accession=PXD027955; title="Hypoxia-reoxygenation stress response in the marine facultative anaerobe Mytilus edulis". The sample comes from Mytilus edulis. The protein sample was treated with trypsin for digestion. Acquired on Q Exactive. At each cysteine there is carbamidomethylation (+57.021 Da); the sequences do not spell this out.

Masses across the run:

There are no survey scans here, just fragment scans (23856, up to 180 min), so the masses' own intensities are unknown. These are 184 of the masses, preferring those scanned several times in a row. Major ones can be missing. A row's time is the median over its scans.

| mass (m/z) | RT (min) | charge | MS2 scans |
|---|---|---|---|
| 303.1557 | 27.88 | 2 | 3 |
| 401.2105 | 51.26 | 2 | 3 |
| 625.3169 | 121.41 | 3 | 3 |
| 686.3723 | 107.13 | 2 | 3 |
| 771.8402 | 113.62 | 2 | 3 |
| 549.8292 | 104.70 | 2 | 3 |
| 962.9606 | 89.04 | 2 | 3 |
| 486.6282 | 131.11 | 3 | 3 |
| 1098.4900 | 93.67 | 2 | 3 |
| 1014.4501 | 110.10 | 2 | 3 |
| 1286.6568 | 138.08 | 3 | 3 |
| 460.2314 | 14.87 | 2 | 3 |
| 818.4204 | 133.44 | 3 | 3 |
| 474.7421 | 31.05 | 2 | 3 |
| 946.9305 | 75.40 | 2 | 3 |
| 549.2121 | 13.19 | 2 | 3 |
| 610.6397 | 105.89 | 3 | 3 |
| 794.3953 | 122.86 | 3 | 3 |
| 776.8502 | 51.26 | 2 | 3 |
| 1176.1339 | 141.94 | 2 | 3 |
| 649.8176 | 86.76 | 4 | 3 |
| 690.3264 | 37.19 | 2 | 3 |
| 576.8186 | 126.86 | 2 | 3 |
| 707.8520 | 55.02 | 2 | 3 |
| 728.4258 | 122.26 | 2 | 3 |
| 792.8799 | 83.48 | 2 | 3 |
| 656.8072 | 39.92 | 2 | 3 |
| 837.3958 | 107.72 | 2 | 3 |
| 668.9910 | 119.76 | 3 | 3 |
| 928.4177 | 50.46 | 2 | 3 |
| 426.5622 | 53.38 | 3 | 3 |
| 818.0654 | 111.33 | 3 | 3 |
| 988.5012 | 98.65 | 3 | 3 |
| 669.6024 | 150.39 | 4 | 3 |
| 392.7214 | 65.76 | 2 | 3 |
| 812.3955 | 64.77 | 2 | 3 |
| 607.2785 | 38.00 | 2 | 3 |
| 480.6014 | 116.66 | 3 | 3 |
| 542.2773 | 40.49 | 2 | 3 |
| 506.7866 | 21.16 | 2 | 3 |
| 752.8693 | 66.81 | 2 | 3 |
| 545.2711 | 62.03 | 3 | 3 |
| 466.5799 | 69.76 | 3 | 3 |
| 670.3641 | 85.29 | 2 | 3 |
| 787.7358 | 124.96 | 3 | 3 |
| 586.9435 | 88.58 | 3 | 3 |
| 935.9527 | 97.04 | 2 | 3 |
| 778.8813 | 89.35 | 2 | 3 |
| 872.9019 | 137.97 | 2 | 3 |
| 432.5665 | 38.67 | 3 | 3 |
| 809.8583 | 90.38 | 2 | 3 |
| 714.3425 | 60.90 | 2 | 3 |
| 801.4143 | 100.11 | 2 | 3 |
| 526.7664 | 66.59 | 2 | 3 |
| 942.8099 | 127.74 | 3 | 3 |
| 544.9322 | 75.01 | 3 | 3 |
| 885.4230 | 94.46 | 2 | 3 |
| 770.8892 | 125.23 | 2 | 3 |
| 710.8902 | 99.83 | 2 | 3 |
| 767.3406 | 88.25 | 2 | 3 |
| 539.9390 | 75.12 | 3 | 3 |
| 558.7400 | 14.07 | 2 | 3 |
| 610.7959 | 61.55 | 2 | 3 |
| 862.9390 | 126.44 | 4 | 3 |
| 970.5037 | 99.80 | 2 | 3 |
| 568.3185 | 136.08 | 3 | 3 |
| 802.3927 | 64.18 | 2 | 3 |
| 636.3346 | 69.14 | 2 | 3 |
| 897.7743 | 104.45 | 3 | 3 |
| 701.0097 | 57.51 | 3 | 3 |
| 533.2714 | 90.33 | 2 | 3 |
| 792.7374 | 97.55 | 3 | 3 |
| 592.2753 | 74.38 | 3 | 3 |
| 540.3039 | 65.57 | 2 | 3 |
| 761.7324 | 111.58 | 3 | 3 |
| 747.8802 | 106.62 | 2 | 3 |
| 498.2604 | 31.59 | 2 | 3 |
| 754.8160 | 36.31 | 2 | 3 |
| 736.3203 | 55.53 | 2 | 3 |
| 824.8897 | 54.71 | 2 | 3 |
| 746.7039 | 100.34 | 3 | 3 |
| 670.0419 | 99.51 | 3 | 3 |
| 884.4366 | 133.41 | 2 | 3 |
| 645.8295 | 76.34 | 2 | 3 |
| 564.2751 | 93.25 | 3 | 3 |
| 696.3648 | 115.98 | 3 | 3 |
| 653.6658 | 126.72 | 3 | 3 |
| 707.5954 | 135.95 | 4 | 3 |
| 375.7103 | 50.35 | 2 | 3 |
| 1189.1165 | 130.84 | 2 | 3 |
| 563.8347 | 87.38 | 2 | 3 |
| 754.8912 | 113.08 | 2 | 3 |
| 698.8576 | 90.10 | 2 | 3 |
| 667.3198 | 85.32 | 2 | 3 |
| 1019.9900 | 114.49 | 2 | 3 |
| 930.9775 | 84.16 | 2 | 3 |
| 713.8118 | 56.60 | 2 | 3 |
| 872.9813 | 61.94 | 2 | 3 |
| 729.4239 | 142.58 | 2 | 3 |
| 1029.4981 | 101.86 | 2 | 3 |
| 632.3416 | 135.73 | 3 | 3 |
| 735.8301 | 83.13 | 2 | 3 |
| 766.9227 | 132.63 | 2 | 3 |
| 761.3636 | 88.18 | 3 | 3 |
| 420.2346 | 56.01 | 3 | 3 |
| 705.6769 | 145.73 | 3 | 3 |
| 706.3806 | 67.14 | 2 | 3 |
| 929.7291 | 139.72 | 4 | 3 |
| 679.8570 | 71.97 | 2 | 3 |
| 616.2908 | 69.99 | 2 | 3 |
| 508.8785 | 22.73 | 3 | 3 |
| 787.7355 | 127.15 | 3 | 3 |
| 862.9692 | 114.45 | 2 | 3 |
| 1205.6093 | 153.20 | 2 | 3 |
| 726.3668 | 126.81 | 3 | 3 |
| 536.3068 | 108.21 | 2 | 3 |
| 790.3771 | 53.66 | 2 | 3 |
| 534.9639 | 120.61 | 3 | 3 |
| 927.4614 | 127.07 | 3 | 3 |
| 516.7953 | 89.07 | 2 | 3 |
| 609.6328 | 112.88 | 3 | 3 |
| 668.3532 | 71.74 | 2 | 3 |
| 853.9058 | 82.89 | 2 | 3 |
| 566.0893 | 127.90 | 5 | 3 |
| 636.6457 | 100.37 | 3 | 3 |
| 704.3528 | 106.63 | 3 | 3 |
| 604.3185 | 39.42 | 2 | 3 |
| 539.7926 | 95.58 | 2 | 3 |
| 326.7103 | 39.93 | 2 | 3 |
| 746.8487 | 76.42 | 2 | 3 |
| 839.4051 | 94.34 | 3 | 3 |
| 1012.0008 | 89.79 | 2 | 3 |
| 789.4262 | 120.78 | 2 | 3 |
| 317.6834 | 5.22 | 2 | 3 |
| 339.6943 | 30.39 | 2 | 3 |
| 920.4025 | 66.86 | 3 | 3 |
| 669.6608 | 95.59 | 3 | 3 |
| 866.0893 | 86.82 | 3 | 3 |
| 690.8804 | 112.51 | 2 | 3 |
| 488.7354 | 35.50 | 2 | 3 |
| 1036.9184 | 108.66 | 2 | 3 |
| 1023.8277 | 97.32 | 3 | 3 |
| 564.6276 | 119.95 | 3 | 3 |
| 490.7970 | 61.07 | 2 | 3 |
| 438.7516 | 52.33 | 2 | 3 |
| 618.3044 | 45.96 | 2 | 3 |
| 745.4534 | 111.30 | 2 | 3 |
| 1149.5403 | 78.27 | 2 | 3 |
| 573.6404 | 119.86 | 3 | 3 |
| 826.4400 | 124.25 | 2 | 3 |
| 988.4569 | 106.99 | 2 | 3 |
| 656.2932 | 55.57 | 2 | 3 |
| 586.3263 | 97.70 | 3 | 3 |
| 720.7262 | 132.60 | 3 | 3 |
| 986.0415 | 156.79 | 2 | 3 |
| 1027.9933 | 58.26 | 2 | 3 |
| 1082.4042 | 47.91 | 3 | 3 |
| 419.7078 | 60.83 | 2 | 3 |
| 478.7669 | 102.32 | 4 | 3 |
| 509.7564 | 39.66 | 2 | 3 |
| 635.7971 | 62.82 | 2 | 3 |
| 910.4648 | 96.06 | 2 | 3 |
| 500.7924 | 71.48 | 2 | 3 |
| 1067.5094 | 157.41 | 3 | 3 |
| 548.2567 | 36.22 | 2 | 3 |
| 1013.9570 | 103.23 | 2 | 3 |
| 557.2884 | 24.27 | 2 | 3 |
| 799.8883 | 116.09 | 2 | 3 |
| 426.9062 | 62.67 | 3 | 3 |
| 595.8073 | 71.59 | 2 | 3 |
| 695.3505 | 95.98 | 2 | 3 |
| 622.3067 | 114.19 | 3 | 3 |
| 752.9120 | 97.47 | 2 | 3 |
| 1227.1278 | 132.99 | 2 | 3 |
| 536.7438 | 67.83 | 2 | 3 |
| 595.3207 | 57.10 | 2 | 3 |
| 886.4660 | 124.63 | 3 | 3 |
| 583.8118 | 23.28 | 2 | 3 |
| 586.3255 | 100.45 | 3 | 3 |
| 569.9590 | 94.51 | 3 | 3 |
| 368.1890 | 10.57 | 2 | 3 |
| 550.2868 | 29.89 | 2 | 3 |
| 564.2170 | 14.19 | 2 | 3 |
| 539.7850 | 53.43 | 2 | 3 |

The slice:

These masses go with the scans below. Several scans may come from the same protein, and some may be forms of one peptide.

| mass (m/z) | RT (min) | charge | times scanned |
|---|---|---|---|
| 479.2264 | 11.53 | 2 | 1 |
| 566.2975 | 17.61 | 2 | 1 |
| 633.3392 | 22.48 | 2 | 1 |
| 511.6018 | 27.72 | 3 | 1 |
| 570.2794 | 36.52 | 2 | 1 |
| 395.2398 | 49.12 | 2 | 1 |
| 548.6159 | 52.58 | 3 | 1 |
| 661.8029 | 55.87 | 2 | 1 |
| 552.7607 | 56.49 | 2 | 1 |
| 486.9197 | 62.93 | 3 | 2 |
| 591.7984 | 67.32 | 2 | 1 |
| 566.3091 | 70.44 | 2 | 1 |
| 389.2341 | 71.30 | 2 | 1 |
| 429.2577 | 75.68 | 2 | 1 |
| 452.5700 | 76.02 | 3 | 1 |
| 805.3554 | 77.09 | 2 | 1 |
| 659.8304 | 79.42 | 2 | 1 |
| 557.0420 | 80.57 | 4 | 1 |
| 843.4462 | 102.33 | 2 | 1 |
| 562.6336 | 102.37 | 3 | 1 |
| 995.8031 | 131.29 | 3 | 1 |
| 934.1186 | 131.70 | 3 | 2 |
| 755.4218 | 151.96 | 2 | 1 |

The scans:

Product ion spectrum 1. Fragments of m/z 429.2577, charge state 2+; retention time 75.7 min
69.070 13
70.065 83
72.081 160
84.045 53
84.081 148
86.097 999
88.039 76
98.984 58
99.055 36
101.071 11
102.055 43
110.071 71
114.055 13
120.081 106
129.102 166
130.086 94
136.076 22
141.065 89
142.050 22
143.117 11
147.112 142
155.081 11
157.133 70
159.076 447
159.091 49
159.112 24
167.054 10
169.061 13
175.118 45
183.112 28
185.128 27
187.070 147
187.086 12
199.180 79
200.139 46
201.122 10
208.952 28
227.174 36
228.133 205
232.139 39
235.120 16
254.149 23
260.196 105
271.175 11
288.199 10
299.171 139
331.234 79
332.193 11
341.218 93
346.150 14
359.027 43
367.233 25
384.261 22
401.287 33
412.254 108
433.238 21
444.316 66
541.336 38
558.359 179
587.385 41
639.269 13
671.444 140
Ranked matches:
1. DALNLAIK (near certain, 99%)
Source protein: Proteasome subunit alpha type (MEDL_8808, A0A8S3QEN5)
Peak annotations: 84.081 Imm-K-NH3, 86.097 Imm-L/I, 88.039 a_1+, 129.102 y_1-H2O+, 130.086 y_1-NH3+, 147.112 y_1+, 157.133 internal-AL-CO, 159.076 a_2+, 169.061 b_2-H2O+, 185.128 internal-AL, 187.070 b_2+, 200.139 internal-LN-CO, 228.133 internal-LN, 260.196 y_2+, 299.171 internal-ALN, 331.234 y_3+, 341.218 internal-LNL, 412.254 internal-ALNL, 444.316 y_4+, 541.336 y_5-NH3+, 558.359 y_5+, 671.444 y_6+

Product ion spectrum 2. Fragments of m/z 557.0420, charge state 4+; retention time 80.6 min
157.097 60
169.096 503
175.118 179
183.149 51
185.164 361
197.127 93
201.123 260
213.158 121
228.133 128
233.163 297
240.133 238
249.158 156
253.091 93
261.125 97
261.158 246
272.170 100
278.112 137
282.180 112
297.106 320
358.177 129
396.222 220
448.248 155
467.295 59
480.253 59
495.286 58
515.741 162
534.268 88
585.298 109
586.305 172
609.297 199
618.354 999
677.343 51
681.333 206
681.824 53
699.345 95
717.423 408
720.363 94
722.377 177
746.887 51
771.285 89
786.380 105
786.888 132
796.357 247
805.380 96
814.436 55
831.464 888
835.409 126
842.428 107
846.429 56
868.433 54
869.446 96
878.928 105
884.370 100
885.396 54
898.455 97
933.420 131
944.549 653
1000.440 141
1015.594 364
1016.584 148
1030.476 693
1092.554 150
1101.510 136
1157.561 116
Ranked matches:
1. LVEKPSPLM[Oxidation]LAPHDFCNIK (very likely, 90%)
Source protein: Coatomer subunit beta (MEDL_36362, A0A8S3SQH0)
Peak annotations: 185.164 a_2+, 213.158 b_2+, 515.741 y_8++, 534.268 y_4+, 681.333 y_5+, 786.380 y_13++, 786.888 y_13++ isotope, 796.357 y_6+, 846.429 b_15++, 933.420 y_7+, 1030.476 y_8+, 1101.510 y_9+

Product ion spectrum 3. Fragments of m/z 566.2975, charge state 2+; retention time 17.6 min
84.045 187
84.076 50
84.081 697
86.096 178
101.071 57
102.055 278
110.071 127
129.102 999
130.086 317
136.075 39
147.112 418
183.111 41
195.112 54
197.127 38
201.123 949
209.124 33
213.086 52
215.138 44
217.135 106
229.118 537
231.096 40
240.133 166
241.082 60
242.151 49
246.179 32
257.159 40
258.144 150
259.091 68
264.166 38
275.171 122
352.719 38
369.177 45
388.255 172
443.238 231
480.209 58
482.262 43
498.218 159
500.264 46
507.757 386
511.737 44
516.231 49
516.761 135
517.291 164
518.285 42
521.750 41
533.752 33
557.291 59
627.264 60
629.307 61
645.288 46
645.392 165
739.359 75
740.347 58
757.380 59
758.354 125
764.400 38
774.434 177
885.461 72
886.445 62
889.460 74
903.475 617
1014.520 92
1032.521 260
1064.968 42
Ranked matches:
1. VEEEKELQK (near certain, 99%)
Source protein: Coatomer subunit beta (MEDL_36362, A0A8S3SQH0)
Peak annotations: 84.045 Imm-E-H2O, 84.081 Imm-K-NH3, 86.096 Imm-L/I, 101.071 Imm-Q, 102.055 Imm-E, 129.102 y_1-H2O+, 130.086 y_1-NH3+, 147.112 y_1+, 201.123 a_2+, 229.118 b_2+, 231.096 internal-EE-CO, 241.082 internal-EE-H2O, 242.151 internal-LQ, 257.159 y_2-H2O+, 258.144 y_2-NH3+, 259.091 internal-EE, 275.171 y_2+, 388.255 y_3+, 443.238 y_7-H2O++, 507.757 y_8-H2O++, 516.231 internal-EEEK, 516.761 y_8++, 517.291 y_4+, 557.291 precursor-H2O++, 645.392 y_5+, 774.434 y_6+, 885.461 y_7-H2O+, 886.445 y_7-NH3+, 903.475 y_7+, 1032.521 y_8+

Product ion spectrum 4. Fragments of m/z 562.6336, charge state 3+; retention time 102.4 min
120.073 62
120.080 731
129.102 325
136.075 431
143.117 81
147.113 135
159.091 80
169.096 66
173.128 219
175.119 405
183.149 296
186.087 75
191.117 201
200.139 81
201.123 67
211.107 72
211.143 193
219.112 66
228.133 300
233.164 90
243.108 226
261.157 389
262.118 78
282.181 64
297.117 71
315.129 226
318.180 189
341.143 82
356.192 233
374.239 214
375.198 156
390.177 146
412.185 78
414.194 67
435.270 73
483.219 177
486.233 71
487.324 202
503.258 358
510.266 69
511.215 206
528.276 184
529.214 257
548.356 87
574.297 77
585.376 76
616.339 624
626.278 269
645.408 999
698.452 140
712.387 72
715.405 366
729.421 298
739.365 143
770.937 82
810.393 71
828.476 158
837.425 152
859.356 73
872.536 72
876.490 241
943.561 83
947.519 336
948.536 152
Ranked matches:
1. VQADDPIAFNQLINK (near certain, 99%)
Source protein: Coatomer subunit beta (MEDL_36362, A0A8S3SQH0)
Peak annotations: 120.080 Imm-F, 129.102 y_1-H2O+, 147.113 y_1+, 200.139 a_2+, 211.107 b_2-NH3+, 228.133 b_2+, 261.157 y_2+, 282.181 internal-PIA, 315.129 internal-QAD, 356.192 internal-NQL, 374.239 y_3+, 390.177 internal-FNQ, 414.194 b_4+, 487.324 y_4+, 503.258 internal-FNQL, 511.215 b_5-H2O+, 626.278 b_6+, 712.387 y_6-NH3+, 729.421 y_6+, 739.365 b_7+, 810.393 b_8+, 876.490 y_7+, 947.519 y_8+
Probably mixed in: QTQAVVNAGAVPLFLR, charge 3, m/z 561.99; its peaks: 175.119 y_1+, 435.270 y_3+, 528.276 b_5+, 548.356 y_4+, 645.408 y_5+, 872.536 y_8+

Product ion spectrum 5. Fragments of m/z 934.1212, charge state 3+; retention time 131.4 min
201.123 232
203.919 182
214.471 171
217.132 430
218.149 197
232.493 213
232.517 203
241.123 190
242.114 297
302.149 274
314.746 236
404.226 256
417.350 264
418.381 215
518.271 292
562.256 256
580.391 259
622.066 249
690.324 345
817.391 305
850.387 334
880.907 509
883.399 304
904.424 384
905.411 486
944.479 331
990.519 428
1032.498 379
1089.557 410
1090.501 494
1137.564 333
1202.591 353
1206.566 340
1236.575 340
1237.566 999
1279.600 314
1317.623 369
Ranked matches: no reliable match

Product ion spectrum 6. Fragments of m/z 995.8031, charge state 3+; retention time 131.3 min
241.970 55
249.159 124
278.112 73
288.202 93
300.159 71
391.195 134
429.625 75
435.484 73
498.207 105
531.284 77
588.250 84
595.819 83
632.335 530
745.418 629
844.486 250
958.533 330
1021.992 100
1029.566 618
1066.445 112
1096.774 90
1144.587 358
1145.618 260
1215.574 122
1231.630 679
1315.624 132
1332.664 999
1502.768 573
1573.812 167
Ranked matches:
1. IYNLNDDM[Oxidation]ACSVAGITSDANVLTNELR (near certain, 99%)
Source protein: Proteasome subunit alpha type (MEDL_8808, A0A8S3QEN5)
Peak annotations: 249.159 a_2+, 278.112 internal-YN, 288.202 y_2+, 391.195 b_3+, 531.284 y_4+, 632.335 y_5+, 745.418 y_6+, 844.486 y_7+, 958.533 y_8+, 1029.566 y_9+, 1066.445 b_9+, 1144.587 y_10+, 1231.630 y_11+, 1315.624 y_12-NH3+, 1332.664 y_12+, 1502.768 y_14+, 1573.812 y_15+

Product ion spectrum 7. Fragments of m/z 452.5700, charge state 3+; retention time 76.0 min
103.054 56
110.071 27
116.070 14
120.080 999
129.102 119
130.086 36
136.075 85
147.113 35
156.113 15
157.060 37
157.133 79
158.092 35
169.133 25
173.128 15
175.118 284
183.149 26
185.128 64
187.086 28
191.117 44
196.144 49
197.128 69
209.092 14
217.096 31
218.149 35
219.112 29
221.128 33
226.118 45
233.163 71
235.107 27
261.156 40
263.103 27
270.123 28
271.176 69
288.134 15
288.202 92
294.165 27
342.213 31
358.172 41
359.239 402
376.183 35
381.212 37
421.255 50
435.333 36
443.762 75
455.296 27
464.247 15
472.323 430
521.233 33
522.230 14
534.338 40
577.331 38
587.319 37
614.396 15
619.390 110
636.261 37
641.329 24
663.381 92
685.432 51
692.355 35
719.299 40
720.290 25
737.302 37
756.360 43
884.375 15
Ranked matches:
1. NKDYDTFIAIR (near certain, 99%)
Source protein: LMAN2 (MEDL_34638, A0A8S3SWR3)
Peak annotations: 120.080 Imm-F, 136.075 Imm-Y, 157.133 internal-IA-CO, 158.092 y_1-NH3+, 175.118 y_1+, 185.128 internal-IA, 226.118 b_2-NH3+, 233.163 internal-FI-CO, 261.156 internal-FI, 271.176 y_2-NH3+, 288.202 y_2+, 342.213 y_3-NH3+, 358.172 b_3+, 359.239 y_3+, 455.296 y_4-NH3+, 472.323 y_4+, 521.233 b_4+, 619.390 y_5+, 636.261 b_5+, 719.299 b_6-H2O+, 737.302 b_6+, 884.375 b_7+

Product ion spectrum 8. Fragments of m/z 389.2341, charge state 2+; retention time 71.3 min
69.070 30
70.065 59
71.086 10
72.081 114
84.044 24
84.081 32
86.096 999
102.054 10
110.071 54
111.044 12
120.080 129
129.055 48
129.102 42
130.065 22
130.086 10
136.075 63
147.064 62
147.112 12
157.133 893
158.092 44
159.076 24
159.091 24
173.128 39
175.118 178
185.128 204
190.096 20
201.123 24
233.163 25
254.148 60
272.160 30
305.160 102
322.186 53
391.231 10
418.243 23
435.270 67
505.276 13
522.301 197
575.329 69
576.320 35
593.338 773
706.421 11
Ranked matches:
1. AIASLFR (near certain, 99%)
Source protein: Cytochrome P450 (MEDL_14153, A0A8S3QR26)
Peak annotations: 86.096 Imm-L/I, 120.080 Imm-F, 157.133 a_2+, 158.092 y_1-NH3+, 159.076 internal-AS, 173.128 internal-SL-CO, 175.118 y_1+, 185.128 b_2+, 201.123 internal-SL, 254.148 internal-IAS-H2O, 272.160 internal-IAS, 305.160 y_2-NH3+, 322.186 y_2+, 418.243 y_3-NH3+, 435.270 y_3+, 505.276 y_4-NH3+, 522.301 y_4+, 575.329 y_5-H2O+, 593.338 y_5+, 706.421 y_6+

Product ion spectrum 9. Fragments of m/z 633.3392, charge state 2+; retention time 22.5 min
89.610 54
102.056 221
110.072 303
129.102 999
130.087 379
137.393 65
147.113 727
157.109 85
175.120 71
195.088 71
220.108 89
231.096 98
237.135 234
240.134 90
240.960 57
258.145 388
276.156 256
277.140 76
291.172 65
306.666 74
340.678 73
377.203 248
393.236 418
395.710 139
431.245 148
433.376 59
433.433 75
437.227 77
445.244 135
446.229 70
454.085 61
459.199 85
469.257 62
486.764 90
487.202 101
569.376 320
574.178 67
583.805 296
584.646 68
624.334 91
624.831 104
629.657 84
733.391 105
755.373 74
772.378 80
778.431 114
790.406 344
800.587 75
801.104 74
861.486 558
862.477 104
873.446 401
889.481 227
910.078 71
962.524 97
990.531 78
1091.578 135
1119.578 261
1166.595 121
Ranked matches:
1. VHRPGWGVTEK (near certain, 99%)
Source protein: SLC30A5_7 (MEDL_24828, A0A8S3RVP8)
Peak annotations: 102.056 Imm-E, 110.072 Imm-H, 129.102 y_1-H2O+, 130.087 y_1-NH3+, 147.113 y_1+, 231.096 internal-TE, 237.135 b_2+, 258.145 y_2-H2O+, 276.156 y_2+, 377.203 y_3+, 393.236 b_3+, 395.710 b_7++, 437.227 y_8++, 445.244 b_8++, 486.764 b_9-H2O++, 583.805 y_10++, 624.334 precursor-H2O++, 624.831 precursor-NH3++, 733.391 b_6+, 790.406 b_7+, 861.486 a_8+, 873.446 y_8+, 889.481 b_8+, 990.531 b_9+, 1091.578 a_10+, 1119.578 b_10+, 1166.595 y_10+

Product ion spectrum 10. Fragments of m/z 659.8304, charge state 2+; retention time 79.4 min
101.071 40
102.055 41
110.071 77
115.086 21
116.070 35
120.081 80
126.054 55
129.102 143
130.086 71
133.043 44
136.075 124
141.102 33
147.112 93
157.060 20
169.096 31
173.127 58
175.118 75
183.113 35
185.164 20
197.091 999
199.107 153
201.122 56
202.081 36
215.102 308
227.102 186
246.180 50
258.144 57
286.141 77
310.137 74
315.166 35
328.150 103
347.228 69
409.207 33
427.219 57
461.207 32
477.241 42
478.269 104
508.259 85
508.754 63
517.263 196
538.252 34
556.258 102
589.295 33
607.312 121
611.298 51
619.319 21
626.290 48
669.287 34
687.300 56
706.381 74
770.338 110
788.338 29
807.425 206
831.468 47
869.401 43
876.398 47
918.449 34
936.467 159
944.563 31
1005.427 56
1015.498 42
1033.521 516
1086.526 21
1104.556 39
Ranked matches:
1. [Acetyl]-TAAPETVEMTVK (near certain, 99%)
Source protein: Mitochondrial 2-oxodicarboxylate carrier (MEDL_34086, A0A8S3SRH6)
Peak annotations: 102.055 Imm-E, 116.070 a_1+, 129.102 y_1-H2O+, 130.086 y_1-NH3+, 141.102 internal-AP-CO, 147.112 y_1+, 169.096 internal-AP, 173.127 internal-TV-CO, 183.113 internal-TV-H2O, 197.091 b_2-H2O+, 199.107 internal-PE-CO, 201.122 internal-TV, 215.102 b_2+, 227.102 internal-PE, 246.180 y_2+, 258.144 a_3+, 286.141 b_3+, 310.137 internal-PET-H2O, 328.150 internal-PET, 347.228 y_3+, 427.219 internal-PETV, 461.207 internal-TVEM, 478.269 y_4+, 508.259 y_9-H2O++, 508.754 y_9-NH3++, 517.263 y_9++, 556.258 internal-PETVE, 589.295 y_5-H2O+, 607.312 y_5+, 687.300 internal-PETVEM, 706.381 y_6+, 807.425 y_7+, 918.449 y_8-H2O+, 936.467 y_8+, 1033.521 y_9+, 1104.556 y_10+

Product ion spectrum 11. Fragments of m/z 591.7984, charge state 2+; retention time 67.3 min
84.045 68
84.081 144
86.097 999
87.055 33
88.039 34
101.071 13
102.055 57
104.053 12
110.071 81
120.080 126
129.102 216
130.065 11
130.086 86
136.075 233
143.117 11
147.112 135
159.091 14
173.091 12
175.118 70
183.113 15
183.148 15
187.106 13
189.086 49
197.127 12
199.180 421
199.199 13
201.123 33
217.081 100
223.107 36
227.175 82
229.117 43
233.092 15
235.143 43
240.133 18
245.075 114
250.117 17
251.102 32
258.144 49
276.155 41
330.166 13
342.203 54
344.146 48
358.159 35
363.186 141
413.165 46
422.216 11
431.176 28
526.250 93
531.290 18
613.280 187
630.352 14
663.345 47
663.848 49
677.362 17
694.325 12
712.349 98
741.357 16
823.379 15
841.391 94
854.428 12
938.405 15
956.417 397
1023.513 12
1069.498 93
Ranked matches:
1. LLDEVSYSEK (near certain, 99%)
Source protein: Proteasome subunit alpha type (MEDL_8808, A0A8S3QEN5)
Peak annotations: 84.045 Imm-E-H2O, 84.081 Imm-K-NH3, 86.097 Imm-L/I, 88.039 Imm-D, 102.055 Imm-E, 129.102 y_1-H2O+, 130.086 y_1-NH3+, 136.075 Imm-Y, 147.112 y_1+, 187.106 internal-VS, 189.086 internal-SE-CO, 199.180 a_2+, 201.123 internal-LD-CO, 217.081 internal-SE, 223.107 internal-SY-CO, 227.175 b_2+, 229.117 internal-LD, 233.092 internal-SY-H2O, 245.075 internal-DE, 251.102 internal-SY, 258.144 y_2-H2O+, 276.155 y_2+, 342.203 b_3+, 344.146 internal-DEV, 358.159 internal-LDE, 363.186 y_3+, 431.176 internal-DEVS, 526.250 y_4+, 613.280 y_5+, 712.349 y_6+, 823.379 y_7-H2O+, 841.391 y_7+, 938.405 y_8-H2O+, 956.417 y_8+, 1069.498 y_9+

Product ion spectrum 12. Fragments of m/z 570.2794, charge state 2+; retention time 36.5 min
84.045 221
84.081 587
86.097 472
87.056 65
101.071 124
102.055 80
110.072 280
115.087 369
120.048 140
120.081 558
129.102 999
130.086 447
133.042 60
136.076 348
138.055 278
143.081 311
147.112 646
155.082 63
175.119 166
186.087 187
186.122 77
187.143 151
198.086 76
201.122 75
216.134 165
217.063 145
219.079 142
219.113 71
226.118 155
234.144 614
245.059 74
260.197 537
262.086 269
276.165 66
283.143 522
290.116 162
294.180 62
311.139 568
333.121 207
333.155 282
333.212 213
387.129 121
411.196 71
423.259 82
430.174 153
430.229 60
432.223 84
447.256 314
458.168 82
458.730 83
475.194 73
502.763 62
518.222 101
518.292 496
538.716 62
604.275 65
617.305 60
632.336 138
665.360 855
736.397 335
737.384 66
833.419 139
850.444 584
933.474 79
Ranked matches:
1. AAM[Oxidation]NAFANVSK (near certain, 99%)
Source protein: VMP1 (MEDL_10030, A0A8S3QK27)
Peak annotations: 84.081 Imm-K-NH3, 87.056 Imm-N, 115.087 a_2+, 120.081 Imm-F, 129.102 y_1-H2O+, 130.086 y_1-NH3+, 143.081 b_2+, 147.112 y_1+, 186.087 internal-NA, 216.134 y_2-H2O+, 219.079 internal-AM[Oxidation], 219.113 internal-AF, 226.118 b_3-CH4SO+, 234.144 y_2+, 262.086 internal-M[Oxidation]N, 290.116 b_3+, 333.121 internal-AM[Oxidation]N, 333.155 internal-NAF, 333.212 y_3+, 387.129 b_4-NH3+, 411.196 b_5-CH4SO+, 430.229 y_4-NH3+, 432.223 internal-FANV, 447.256 y_4+, 458.168 b_5-NH3+, 475.194 b_5+, 518.292 y_5+, 665.360 y_6+, 736.397 y_7+, 833.419 y_8-NH3+, 850.444 y_8+, 933.474 y_9-CH4SO+

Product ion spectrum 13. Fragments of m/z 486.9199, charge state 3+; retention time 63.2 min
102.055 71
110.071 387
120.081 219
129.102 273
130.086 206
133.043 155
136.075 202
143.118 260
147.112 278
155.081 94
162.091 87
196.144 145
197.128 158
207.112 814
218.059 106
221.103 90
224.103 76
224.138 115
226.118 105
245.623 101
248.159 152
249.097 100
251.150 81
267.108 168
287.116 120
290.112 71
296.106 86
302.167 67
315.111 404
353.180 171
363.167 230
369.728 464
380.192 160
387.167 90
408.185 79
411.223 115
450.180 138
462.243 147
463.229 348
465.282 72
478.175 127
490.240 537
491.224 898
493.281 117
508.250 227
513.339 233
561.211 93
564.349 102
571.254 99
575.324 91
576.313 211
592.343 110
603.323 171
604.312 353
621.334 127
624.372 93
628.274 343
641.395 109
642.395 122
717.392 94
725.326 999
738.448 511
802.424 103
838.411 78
Ranked matches:
1. QIEHLLPGCYTK (near certain, 99%)
Source protein: SLC30A5_7 (MEDL_24828, A0A8S3RVP8)
Peak annotations: 102.055 Imm-E, 110.071 Imm-H, 129.102 y_1-H2O+, 130.086 y_1-NH3+, 133.043 Imm-C(cam), 136.075 Imm-Y, 147.112 y_1+, 155.081 internal-PG, 218.059 internal-GC, 224.138 b_2-H2O+, 245.623 b_4-H2O++, 248.159 y_2+, 249.097 internal-EH-H2O, 251.150 internal-HL, 267.108 internal-EH, 302.167 b_5-H2O++, 315.111 internal-PGC, 353.180 b_3-H2O+, 363.167 y_6++, 380.192 internal-IEH, 411.223 y_3+, 478.175 internal-PGCY, 490.240 b_4-H2O+, 491.224 b_4-NH3+, 508.250 b_4+, 571.254 y_4+, 603.323 b_5-H2O+, 604.312 b_5-NH3+, 621.334 b_5+, 628.274 y_5+, 717.392 b_6-NH3+, 725.326 y_6+, 838.411 y_7+

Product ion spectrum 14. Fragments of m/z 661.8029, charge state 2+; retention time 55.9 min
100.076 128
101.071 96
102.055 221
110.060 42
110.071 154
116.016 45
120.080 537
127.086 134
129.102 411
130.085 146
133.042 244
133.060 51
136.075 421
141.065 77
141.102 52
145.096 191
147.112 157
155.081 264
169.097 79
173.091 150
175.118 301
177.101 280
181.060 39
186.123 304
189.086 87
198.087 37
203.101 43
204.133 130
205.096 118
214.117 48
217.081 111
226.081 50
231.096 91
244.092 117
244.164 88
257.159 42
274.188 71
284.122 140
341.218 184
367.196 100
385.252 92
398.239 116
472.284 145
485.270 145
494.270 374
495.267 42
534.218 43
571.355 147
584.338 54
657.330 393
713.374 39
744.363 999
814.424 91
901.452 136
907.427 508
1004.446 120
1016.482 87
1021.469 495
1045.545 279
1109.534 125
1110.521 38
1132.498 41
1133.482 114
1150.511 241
Ranked matches:
1. ATENYSYGYVR (near certain, 99%)
Source protein: SLC30A5_7 (MEDL_24828, A0A8S3RVP8)
Peak annotations: 102.055 Imm-E, 136.075 Imm-Y, 145.096 a_2+, 155.081 b_2-H2O+, 173.091 b_2+, 175.118 y_1+, 203.101 internal-TE-CO, 226.081 internal-EN-H2O, 231.096 internal-TE, 244.092 internal-EN, 257.159 y_2-NH3+, 274.188 y_2+, 284.122 b_3-H2O+, 494.270 y_4+, 657.330 y_5+, 744.363 y_6+, 907.427 y_7+, 1004.446 y_8-NH3+, 1021.469 y_8+, 1132.498 y_9-H2O+, 1133.482 y_9-NH3+, 1150.511 y_9+

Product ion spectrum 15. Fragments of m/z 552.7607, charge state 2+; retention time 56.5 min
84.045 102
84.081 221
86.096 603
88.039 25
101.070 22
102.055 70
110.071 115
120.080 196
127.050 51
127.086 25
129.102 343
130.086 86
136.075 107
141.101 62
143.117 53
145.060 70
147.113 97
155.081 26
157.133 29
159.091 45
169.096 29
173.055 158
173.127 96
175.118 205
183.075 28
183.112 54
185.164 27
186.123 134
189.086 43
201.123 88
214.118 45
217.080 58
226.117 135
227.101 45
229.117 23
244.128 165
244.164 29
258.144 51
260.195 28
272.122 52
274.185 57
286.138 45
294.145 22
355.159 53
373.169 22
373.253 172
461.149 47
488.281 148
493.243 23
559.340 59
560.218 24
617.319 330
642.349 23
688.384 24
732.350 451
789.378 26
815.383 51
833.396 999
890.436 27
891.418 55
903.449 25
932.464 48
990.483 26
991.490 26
Ranked matches:
1. N[Deamidated]GVTDEDVVR (near certain, 98%)
Source protein: VMP1 (MEDL_10030, A0A8S3QK27)
Peak annotations: 84.045 Imm-E-H2O, 88.039 a_1+, 102.055 Imm-E, 145.060 a_2+, 173.055 b_2+, 173.127 internal-VT-CO, 175.118 y_1+, 183.112 internal-VT-H2O, 189.086 internal-TD-CO, 201.123 internal-VT, 217.080 internal-TD, 244.128 a_3+, 258.144 internal-GVT, 272.122 b_3+, 274.185 y_2+, 355.159 b_4-H2O+, 373.169 b_4+, 373.253 y_3+, 461.149 internal-TDED, 488.281 y_4+, 617.319 y_5+, 732.350 y_6+, 815.383 y_7-H2O+, 833.396 y_7+, 932.464 y_8+

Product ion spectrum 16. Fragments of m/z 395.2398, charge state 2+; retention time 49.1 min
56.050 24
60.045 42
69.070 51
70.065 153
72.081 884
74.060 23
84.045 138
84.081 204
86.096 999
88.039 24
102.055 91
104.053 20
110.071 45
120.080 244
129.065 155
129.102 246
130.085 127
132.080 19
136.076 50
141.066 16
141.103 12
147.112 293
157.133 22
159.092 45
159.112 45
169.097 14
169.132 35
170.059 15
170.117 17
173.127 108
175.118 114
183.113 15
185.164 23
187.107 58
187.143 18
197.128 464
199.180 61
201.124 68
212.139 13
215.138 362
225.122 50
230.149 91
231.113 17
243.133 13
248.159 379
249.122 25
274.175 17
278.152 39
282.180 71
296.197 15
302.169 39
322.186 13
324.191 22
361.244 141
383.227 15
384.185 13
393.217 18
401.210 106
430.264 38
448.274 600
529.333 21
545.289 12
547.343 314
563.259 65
Ranked matches:
1. EIVSLTK (very likely, 85%)
Source protein: EH domain-binding protein 1-like protein 1,EH domain-binding protein 1 (MEDL_37971, A0A8S3T1M5)
Peak annotations: 60.045 Imm-S, 72.081 Imm-V, 74.060 Imm-T, 84.045 Imm-E-H2O, 84.081 Imm-K-NH3, 86.096 Imm-L/I, 102.055 a_1+, 129.102 y_1-H2O+, 130.085 y_1-NH3+, 147.112 y_1+, 159.112 internal-VS-CO, 169.097 internal-VS-H2O, 173.127 internal-SL-CO, 183.113 internal-SL-H2O, 187.107 internal-VS, 201.124 internal-SL, 215.138 a_2+, 225.122 b_2-H2O+, 230.149 y_2-H2O+, 243.133 b_2+, 248.159 y_2+, 274.175 y_5++, 302.169 internal-SLT, 324.191 b_3-H2O+, 361.244 y_3+, 430.264 y_4-H2O+, 448.274 y_4+, 529.333 y_5-H2O+, 547.343 y_5+

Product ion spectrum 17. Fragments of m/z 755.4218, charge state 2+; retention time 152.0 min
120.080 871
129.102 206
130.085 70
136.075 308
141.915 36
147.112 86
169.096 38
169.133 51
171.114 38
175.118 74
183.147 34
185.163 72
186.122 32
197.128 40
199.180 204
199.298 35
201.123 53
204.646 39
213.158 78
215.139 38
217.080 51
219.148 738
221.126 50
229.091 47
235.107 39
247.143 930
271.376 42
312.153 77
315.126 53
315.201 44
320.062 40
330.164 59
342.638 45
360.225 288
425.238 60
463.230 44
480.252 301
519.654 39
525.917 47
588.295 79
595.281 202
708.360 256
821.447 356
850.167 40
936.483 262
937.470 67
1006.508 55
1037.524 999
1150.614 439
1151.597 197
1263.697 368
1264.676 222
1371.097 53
Ranked matches:
1. FVLITDILDTFGR (near certain, 99%)
Source protein: VPS35 endosomal protein sorting factor-like (MEDL_30269, A0A8S3S580)
Peak annotations: 120.080 Imm-F, 175.118 y_1+, 185.163 internal-VL-CO, 197.128 internal-IT-H2O, 213.158 internal-VL, 215.139 internal-IT, 217.080 internal-TD, 219.148 a_2+, 247.143 b_2+, 312.153 internal-ITD-H2O, 330.164 internal-ITD, 360.225 b_3+, 463.230 y_4-NH3+, 480.252 y_4+, 595.281 y_5+, 708.360 y_6+, 821.447 y_7+, 936.483 y_8+, 1037.524 y_9+, 1150.614 y_10+, 1263.697 y_11+

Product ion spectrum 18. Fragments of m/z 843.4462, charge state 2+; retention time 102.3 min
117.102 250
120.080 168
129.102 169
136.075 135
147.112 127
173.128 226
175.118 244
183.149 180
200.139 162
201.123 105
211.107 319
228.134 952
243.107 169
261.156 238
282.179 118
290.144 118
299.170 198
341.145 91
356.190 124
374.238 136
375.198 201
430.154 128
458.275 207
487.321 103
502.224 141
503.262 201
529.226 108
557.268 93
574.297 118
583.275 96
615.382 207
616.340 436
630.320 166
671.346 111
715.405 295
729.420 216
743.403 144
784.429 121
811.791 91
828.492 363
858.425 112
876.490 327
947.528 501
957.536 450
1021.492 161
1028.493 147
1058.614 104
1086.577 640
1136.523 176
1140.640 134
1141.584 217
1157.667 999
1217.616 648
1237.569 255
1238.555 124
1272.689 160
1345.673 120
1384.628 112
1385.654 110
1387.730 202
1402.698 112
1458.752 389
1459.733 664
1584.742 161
The same neutral mass as scan 4, in a different charge state and at about the same time. Shared peaks include that scan's b_2+, y_1+, y_2+, y_3+, y_4+, y_6+, y_7+ and y_8+.
Ranked matches:
1. VQADDPIAFNQLINK (near certain, 99%)
Source protein: Coatomer subunit beta (MEDL_36362, A0A8S3SQH0)
Peak annotations: 120.080 Imm-F, 129.102 y_1-H2O+, 147.112 y_1+, 200.139 a_2+, 211.107 b_2-NH3+, 228.134 b_2+, 261.156 y_2+, 282.179 internal-PIA, 299.170 b_3+, 356.190 internal-NQL, 374.238 y_3+, 430.154 internal-QADD, 487.321 y_4+, 503.262 internal-FNQL, 529.226 b_5+, 615.382 y_5+, 671.346 internal-PIAFNQ, 729.420 y_6+, 876.490 y_7+, 947.528 y_8+, 1140.640 y_10-NH3+, 1157.667 y_10+, 1272.689 y_11+, 1458.752 y_13+

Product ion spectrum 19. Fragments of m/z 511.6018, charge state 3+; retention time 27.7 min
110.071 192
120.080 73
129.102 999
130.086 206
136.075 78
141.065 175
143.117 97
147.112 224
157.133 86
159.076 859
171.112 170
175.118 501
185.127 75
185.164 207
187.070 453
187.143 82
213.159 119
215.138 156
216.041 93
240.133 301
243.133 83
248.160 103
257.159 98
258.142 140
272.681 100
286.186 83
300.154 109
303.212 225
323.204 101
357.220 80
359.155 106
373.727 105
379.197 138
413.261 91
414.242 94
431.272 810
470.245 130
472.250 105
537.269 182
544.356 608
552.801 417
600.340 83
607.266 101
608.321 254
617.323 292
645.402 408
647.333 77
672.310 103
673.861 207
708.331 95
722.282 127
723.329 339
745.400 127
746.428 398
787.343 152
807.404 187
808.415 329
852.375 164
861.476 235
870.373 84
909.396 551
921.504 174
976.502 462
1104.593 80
Ranked matches:
1. DALEKDDTTIQKR (near certain, 99%)
Source protein: Cytochrome P450 (MEDL_14153, A0A8S3QR26)
Peak annotations: 157.133 internal-AL-CO, 159.076 a_2+, 175.118 y_1+, 185.127 internal-AL, 187.070 b_2+, 187.143 internal-TI-CO, 215.138 internal-TI, 240.133 internal-EK-H2O, 243.133 internal-LE, 257.159 internal-QK, 258.142 internal-EK, 272.681 y_4++, 286.186 y_2-NH3+, 300.154 b_3+, 303.212 y_2+, 323.204 y_5++, 359.155 internal-KDD, 373.727 y_6++, 413.261 y_3-H2O+, 414.242 y_3-NH3+, 431.272 y_3+, 544.356 y_4+, 552.801 y_9++, 608.321 y_10-H2O++, 617.323 y_10++, 645.402 y_5+, 673.861 y_11++, 787.343 b_7+, 861.476 y_7+, 870.373 b_8-H2O+, 976.502 y_8+, 1104.593 y_9+

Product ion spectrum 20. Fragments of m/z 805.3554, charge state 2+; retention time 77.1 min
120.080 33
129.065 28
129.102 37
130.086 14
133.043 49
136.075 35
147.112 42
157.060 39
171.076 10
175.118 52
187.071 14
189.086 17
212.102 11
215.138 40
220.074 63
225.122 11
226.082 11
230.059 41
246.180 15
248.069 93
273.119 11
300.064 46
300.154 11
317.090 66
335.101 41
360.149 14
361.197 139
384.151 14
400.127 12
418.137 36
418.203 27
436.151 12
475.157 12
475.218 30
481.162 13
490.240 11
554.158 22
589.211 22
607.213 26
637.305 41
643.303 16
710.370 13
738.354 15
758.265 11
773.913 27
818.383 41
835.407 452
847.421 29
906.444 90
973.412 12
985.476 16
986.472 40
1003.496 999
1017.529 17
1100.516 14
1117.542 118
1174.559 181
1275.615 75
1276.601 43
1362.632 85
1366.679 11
Ranked matches: none found

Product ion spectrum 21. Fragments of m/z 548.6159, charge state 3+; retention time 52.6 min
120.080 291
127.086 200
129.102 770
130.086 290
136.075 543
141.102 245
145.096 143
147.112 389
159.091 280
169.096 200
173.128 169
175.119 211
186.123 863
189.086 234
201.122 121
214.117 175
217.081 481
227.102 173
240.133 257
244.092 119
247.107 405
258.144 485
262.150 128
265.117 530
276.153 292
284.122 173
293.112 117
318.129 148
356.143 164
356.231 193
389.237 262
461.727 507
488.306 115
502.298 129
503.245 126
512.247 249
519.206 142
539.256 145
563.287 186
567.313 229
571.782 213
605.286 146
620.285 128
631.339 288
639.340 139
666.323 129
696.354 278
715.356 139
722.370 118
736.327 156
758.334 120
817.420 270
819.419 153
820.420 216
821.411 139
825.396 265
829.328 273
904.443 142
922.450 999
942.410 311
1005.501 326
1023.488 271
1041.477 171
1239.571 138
Ranked matches: no peptide assigned
Seems to contain ions of: EYISETPEEYKEK, charge 3, m/z 548.93; its peaks: 147.112 y_1+, 276.153 y_2+, 293.112 b_2+, 567.313 y_4+, 696.354 y_5+, 825.396 y_6+, 922.450 y_7+, 1239.571 y_10+

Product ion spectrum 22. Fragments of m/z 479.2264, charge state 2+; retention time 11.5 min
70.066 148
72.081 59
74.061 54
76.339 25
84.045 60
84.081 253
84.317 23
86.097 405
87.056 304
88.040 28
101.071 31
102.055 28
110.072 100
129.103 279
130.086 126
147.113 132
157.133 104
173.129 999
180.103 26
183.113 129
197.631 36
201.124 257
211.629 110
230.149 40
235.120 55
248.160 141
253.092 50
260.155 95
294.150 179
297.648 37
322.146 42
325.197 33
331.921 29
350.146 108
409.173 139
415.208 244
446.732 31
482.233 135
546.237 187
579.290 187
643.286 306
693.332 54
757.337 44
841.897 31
Ranked matches:
1. SLNPHDM[Oxidation]K (near certain, 99%)
Source protein: EH domain-binding protein 1-like protein 1,EH domain-binding protein 1 (MEDL_37971, A0A8S3T1M5)
Peak annotations: 70.066 Imm-P, 84.081 Imm-K-NH3, 86.097 Imm-L/I, 87.056 Imm-N, 88.040 Imm-D, 110.072 Imm-H, 129.103 y_1-H2O+, 130.086 y_1-NH3+, 147.113 y_1+, 173.129 a_2+, 183.113 b_2-H2O+, 201.124 b_2+, 230.149 y_2-CH4SO+, 235.120 internal-PH, 253.092 internal-HD, 294.150 y_2+, 322.146 y_5++, 350.146 internal-PHD, 409.173 y_3+, 482.233 y_4-CH4SO+, 546.237 y_4+, 579.290 y_5-CH4SO+, 643.286 y_5+, 693.332 y_6-CH4SO+, 757.337 y_6+

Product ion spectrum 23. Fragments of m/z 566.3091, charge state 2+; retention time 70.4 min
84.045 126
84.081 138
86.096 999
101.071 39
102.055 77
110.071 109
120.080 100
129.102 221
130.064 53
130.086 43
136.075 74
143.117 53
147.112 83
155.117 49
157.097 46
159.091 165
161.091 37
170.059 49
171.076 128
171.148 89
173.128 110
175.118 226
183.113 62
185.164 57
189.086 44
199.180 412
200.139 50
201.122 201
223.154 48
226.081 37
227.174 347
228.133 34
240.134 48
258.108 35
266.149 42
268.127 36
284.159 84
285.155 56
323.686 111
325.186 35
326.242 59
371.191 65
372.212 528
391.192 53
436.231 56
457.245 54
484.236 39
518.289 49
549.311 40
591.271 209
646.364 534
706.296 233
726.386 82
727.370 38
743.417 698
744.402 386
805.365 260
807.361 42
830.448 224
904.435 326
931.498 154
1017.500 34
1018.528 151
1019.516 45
Ranked matches:
1. LSTSPPINFR (near certain, 99%)
Source protein: Peroxisomal membrane protein PEX16 (MEDL_2328, A0A8S3PVE6)
Peak annotations: 86.096 Imm-L/I, 120.080 Imm-F, 161.091 internal-ST-CO, 171.076 internal-ST-H2O, 173.128 a_2+, 175.118 y_1+, 183.113 b_2-H2O+, 189.086 internal-ST, 200.139 internal-IN-CO, 201.122 b_2+, 228.133 internal-IN, 284.159 b_3-H2O+, 323.686 y_5++, 325.186 internal-PIN, 371.191 b_4-H2O+, 372.212 y_6++, 436.231 y_3+, 457.245 y_8-H2O++, 549.311 y_4+, 646.364 y_5+, 726.386 y_6-NH3+, 743.417 y_6+, 830.448 y_7+, 931.498 y_8+, 1018.528 y_9+
Probably mixed in: LLVVDAETDR, charge 2, m/z 565.81; its peaks: 227.174 b_2+, 326.242 b_3+, 391.192 y_3+, 591.271 y_5+, 706.296 y_6+, 805.365 y_7+, 904.435 y_8+

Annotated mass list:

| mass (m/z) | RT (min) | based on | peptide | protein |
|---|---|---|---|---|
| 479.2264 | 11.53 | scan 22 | SLNPHDM[Oxidation]K | EH domain-binding protein 1-like protein 1,EH domain-binding protein 1 (A0A8S3T1M5) |
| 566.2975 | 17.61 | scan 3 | VEEEKELQK | Coatomer subunit beta (A0A8S3SQH0) |
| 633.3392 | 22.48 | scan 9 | VHRPGWGVTEK | SLC30A5_7 (A0A8S3RVP8) |
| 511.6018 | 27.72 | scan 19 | DALEKDDTTIQKR | Cytochrome P450 (A0A8S3QR26) |
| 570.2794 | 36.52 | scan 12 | AAM[Oxidation]NAFANVSK | VMP1 (A0A8S3QK27) |
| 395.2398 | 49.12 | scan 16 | EIVSLTK | EH domain-binding protein 1-like protein 1,EH domain-binding protein 1 (A0A8S3T1M5) |
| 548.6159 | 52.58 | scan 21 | not assigned | - |
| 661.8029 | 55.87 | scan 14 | ATENYSYGYVR | SLC30A5_7 (A0A8S3RVP8) |
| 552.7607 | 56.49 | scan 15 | N[Deamidated]GVTDEDVVR | VMP1 (A0A8S3QK27) |
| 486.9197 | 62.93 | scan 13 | QIEHLLPGCYTK | SLC30A5_7 (A0A8S3RVP8) |
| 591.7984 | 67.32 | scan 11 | LLDEVSYSEK | Proteasome subunit alpha type (A0A8S3QEN5) |
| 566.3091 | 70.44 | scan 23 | LSTSPPINFR | Peroxisomal membrane protein PEX16 (A0A8S3PVE6) |
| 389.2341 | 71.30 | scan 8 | AIASLFR | Cytochrome P450 (A0A8S3QR26) |
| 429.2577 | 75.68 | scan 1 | DALNLAIK | Proteasome subunit alpha type (A0A8S3QEN5) |
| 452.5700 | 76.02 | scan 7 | NKDYDTFIAIR | LMAN2 (A0A8S3SWR3) |
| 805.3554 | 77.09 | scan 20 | not assigned | - |
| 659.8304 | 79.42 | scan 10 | [Acetyl]-TAAPETVEMTVK | Mitochondrial 2-oxodicarboxylate carrier (A0A8S3SRH6) |
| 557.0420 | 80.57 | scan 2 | LVEKPSPLM[Oxidation]LAPHDFCNIK | Coatomer subunit beta (A0A8S3SQH0) |
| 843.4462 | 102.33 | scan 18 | VQADDPIAFNQLINK | Coatomer subunit beta (A0A8S3SQH0) |
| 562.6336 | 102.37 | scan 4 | VQADDPIAFNQLINK | Coatomer subunit beta (A0A8S3SQH0) |
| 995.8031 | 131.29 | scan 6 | IYNLNDDM[Oxidation]ACSVAGITSDANVLTNELR | Proteasome subunit alpha type (A0A8S3QEN5) |
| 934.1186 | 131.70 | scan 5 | not assigned | - |
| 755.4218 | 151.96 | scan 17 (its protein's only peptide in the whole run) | FVLITDILDTFGR | VPS35 endosomal protein sorting factor-like (A0A8S3S580) (rests on one peptide) |

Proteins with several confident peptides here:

- Scans 1, 6 and 11: 3 peptides of Proteasome subunit alpha type (MEDL_8808, A0A8S3QEN5). These scans cover residues 55-91 and 188-195 of its 255 residues.
- Scans 2, 3, 4 and 18: 3 peptides of Coatomer subunit beta (MEDL_36362, A0A8S3SQH0). These scans cover residues 670-678, 687-701 and 790-808 of its 981 residues.
- Scans 8 and 19: 2 peptides of Cytochrome P450 (MEDL_14153, A0A8S3QR26). These scans cover residues 121-127 and 231-243 of its 455 residues.
- Scans 9, 13 and 14: 3 peptides of SLC30A5_7 (MEDL_24828, A0A8S3RVP8). These scans cover residues 10-20, 91-101 and 292-303 of its 368 residues.
- Scans 12 and 15: 2 peptides of VMP1 (MEDL_10030, A0A8S3QK27). These scans cover residues 227-247 of its 503 residues.
- Scans 16 and 22: 2 peptides of EH domain-binding protein 1-like protein 1,EH domain-binding protein 1 (MEDL_37971, A0A8S3T1M5). These scans cover residues 345-351 and 483-490 of its 1112 residues.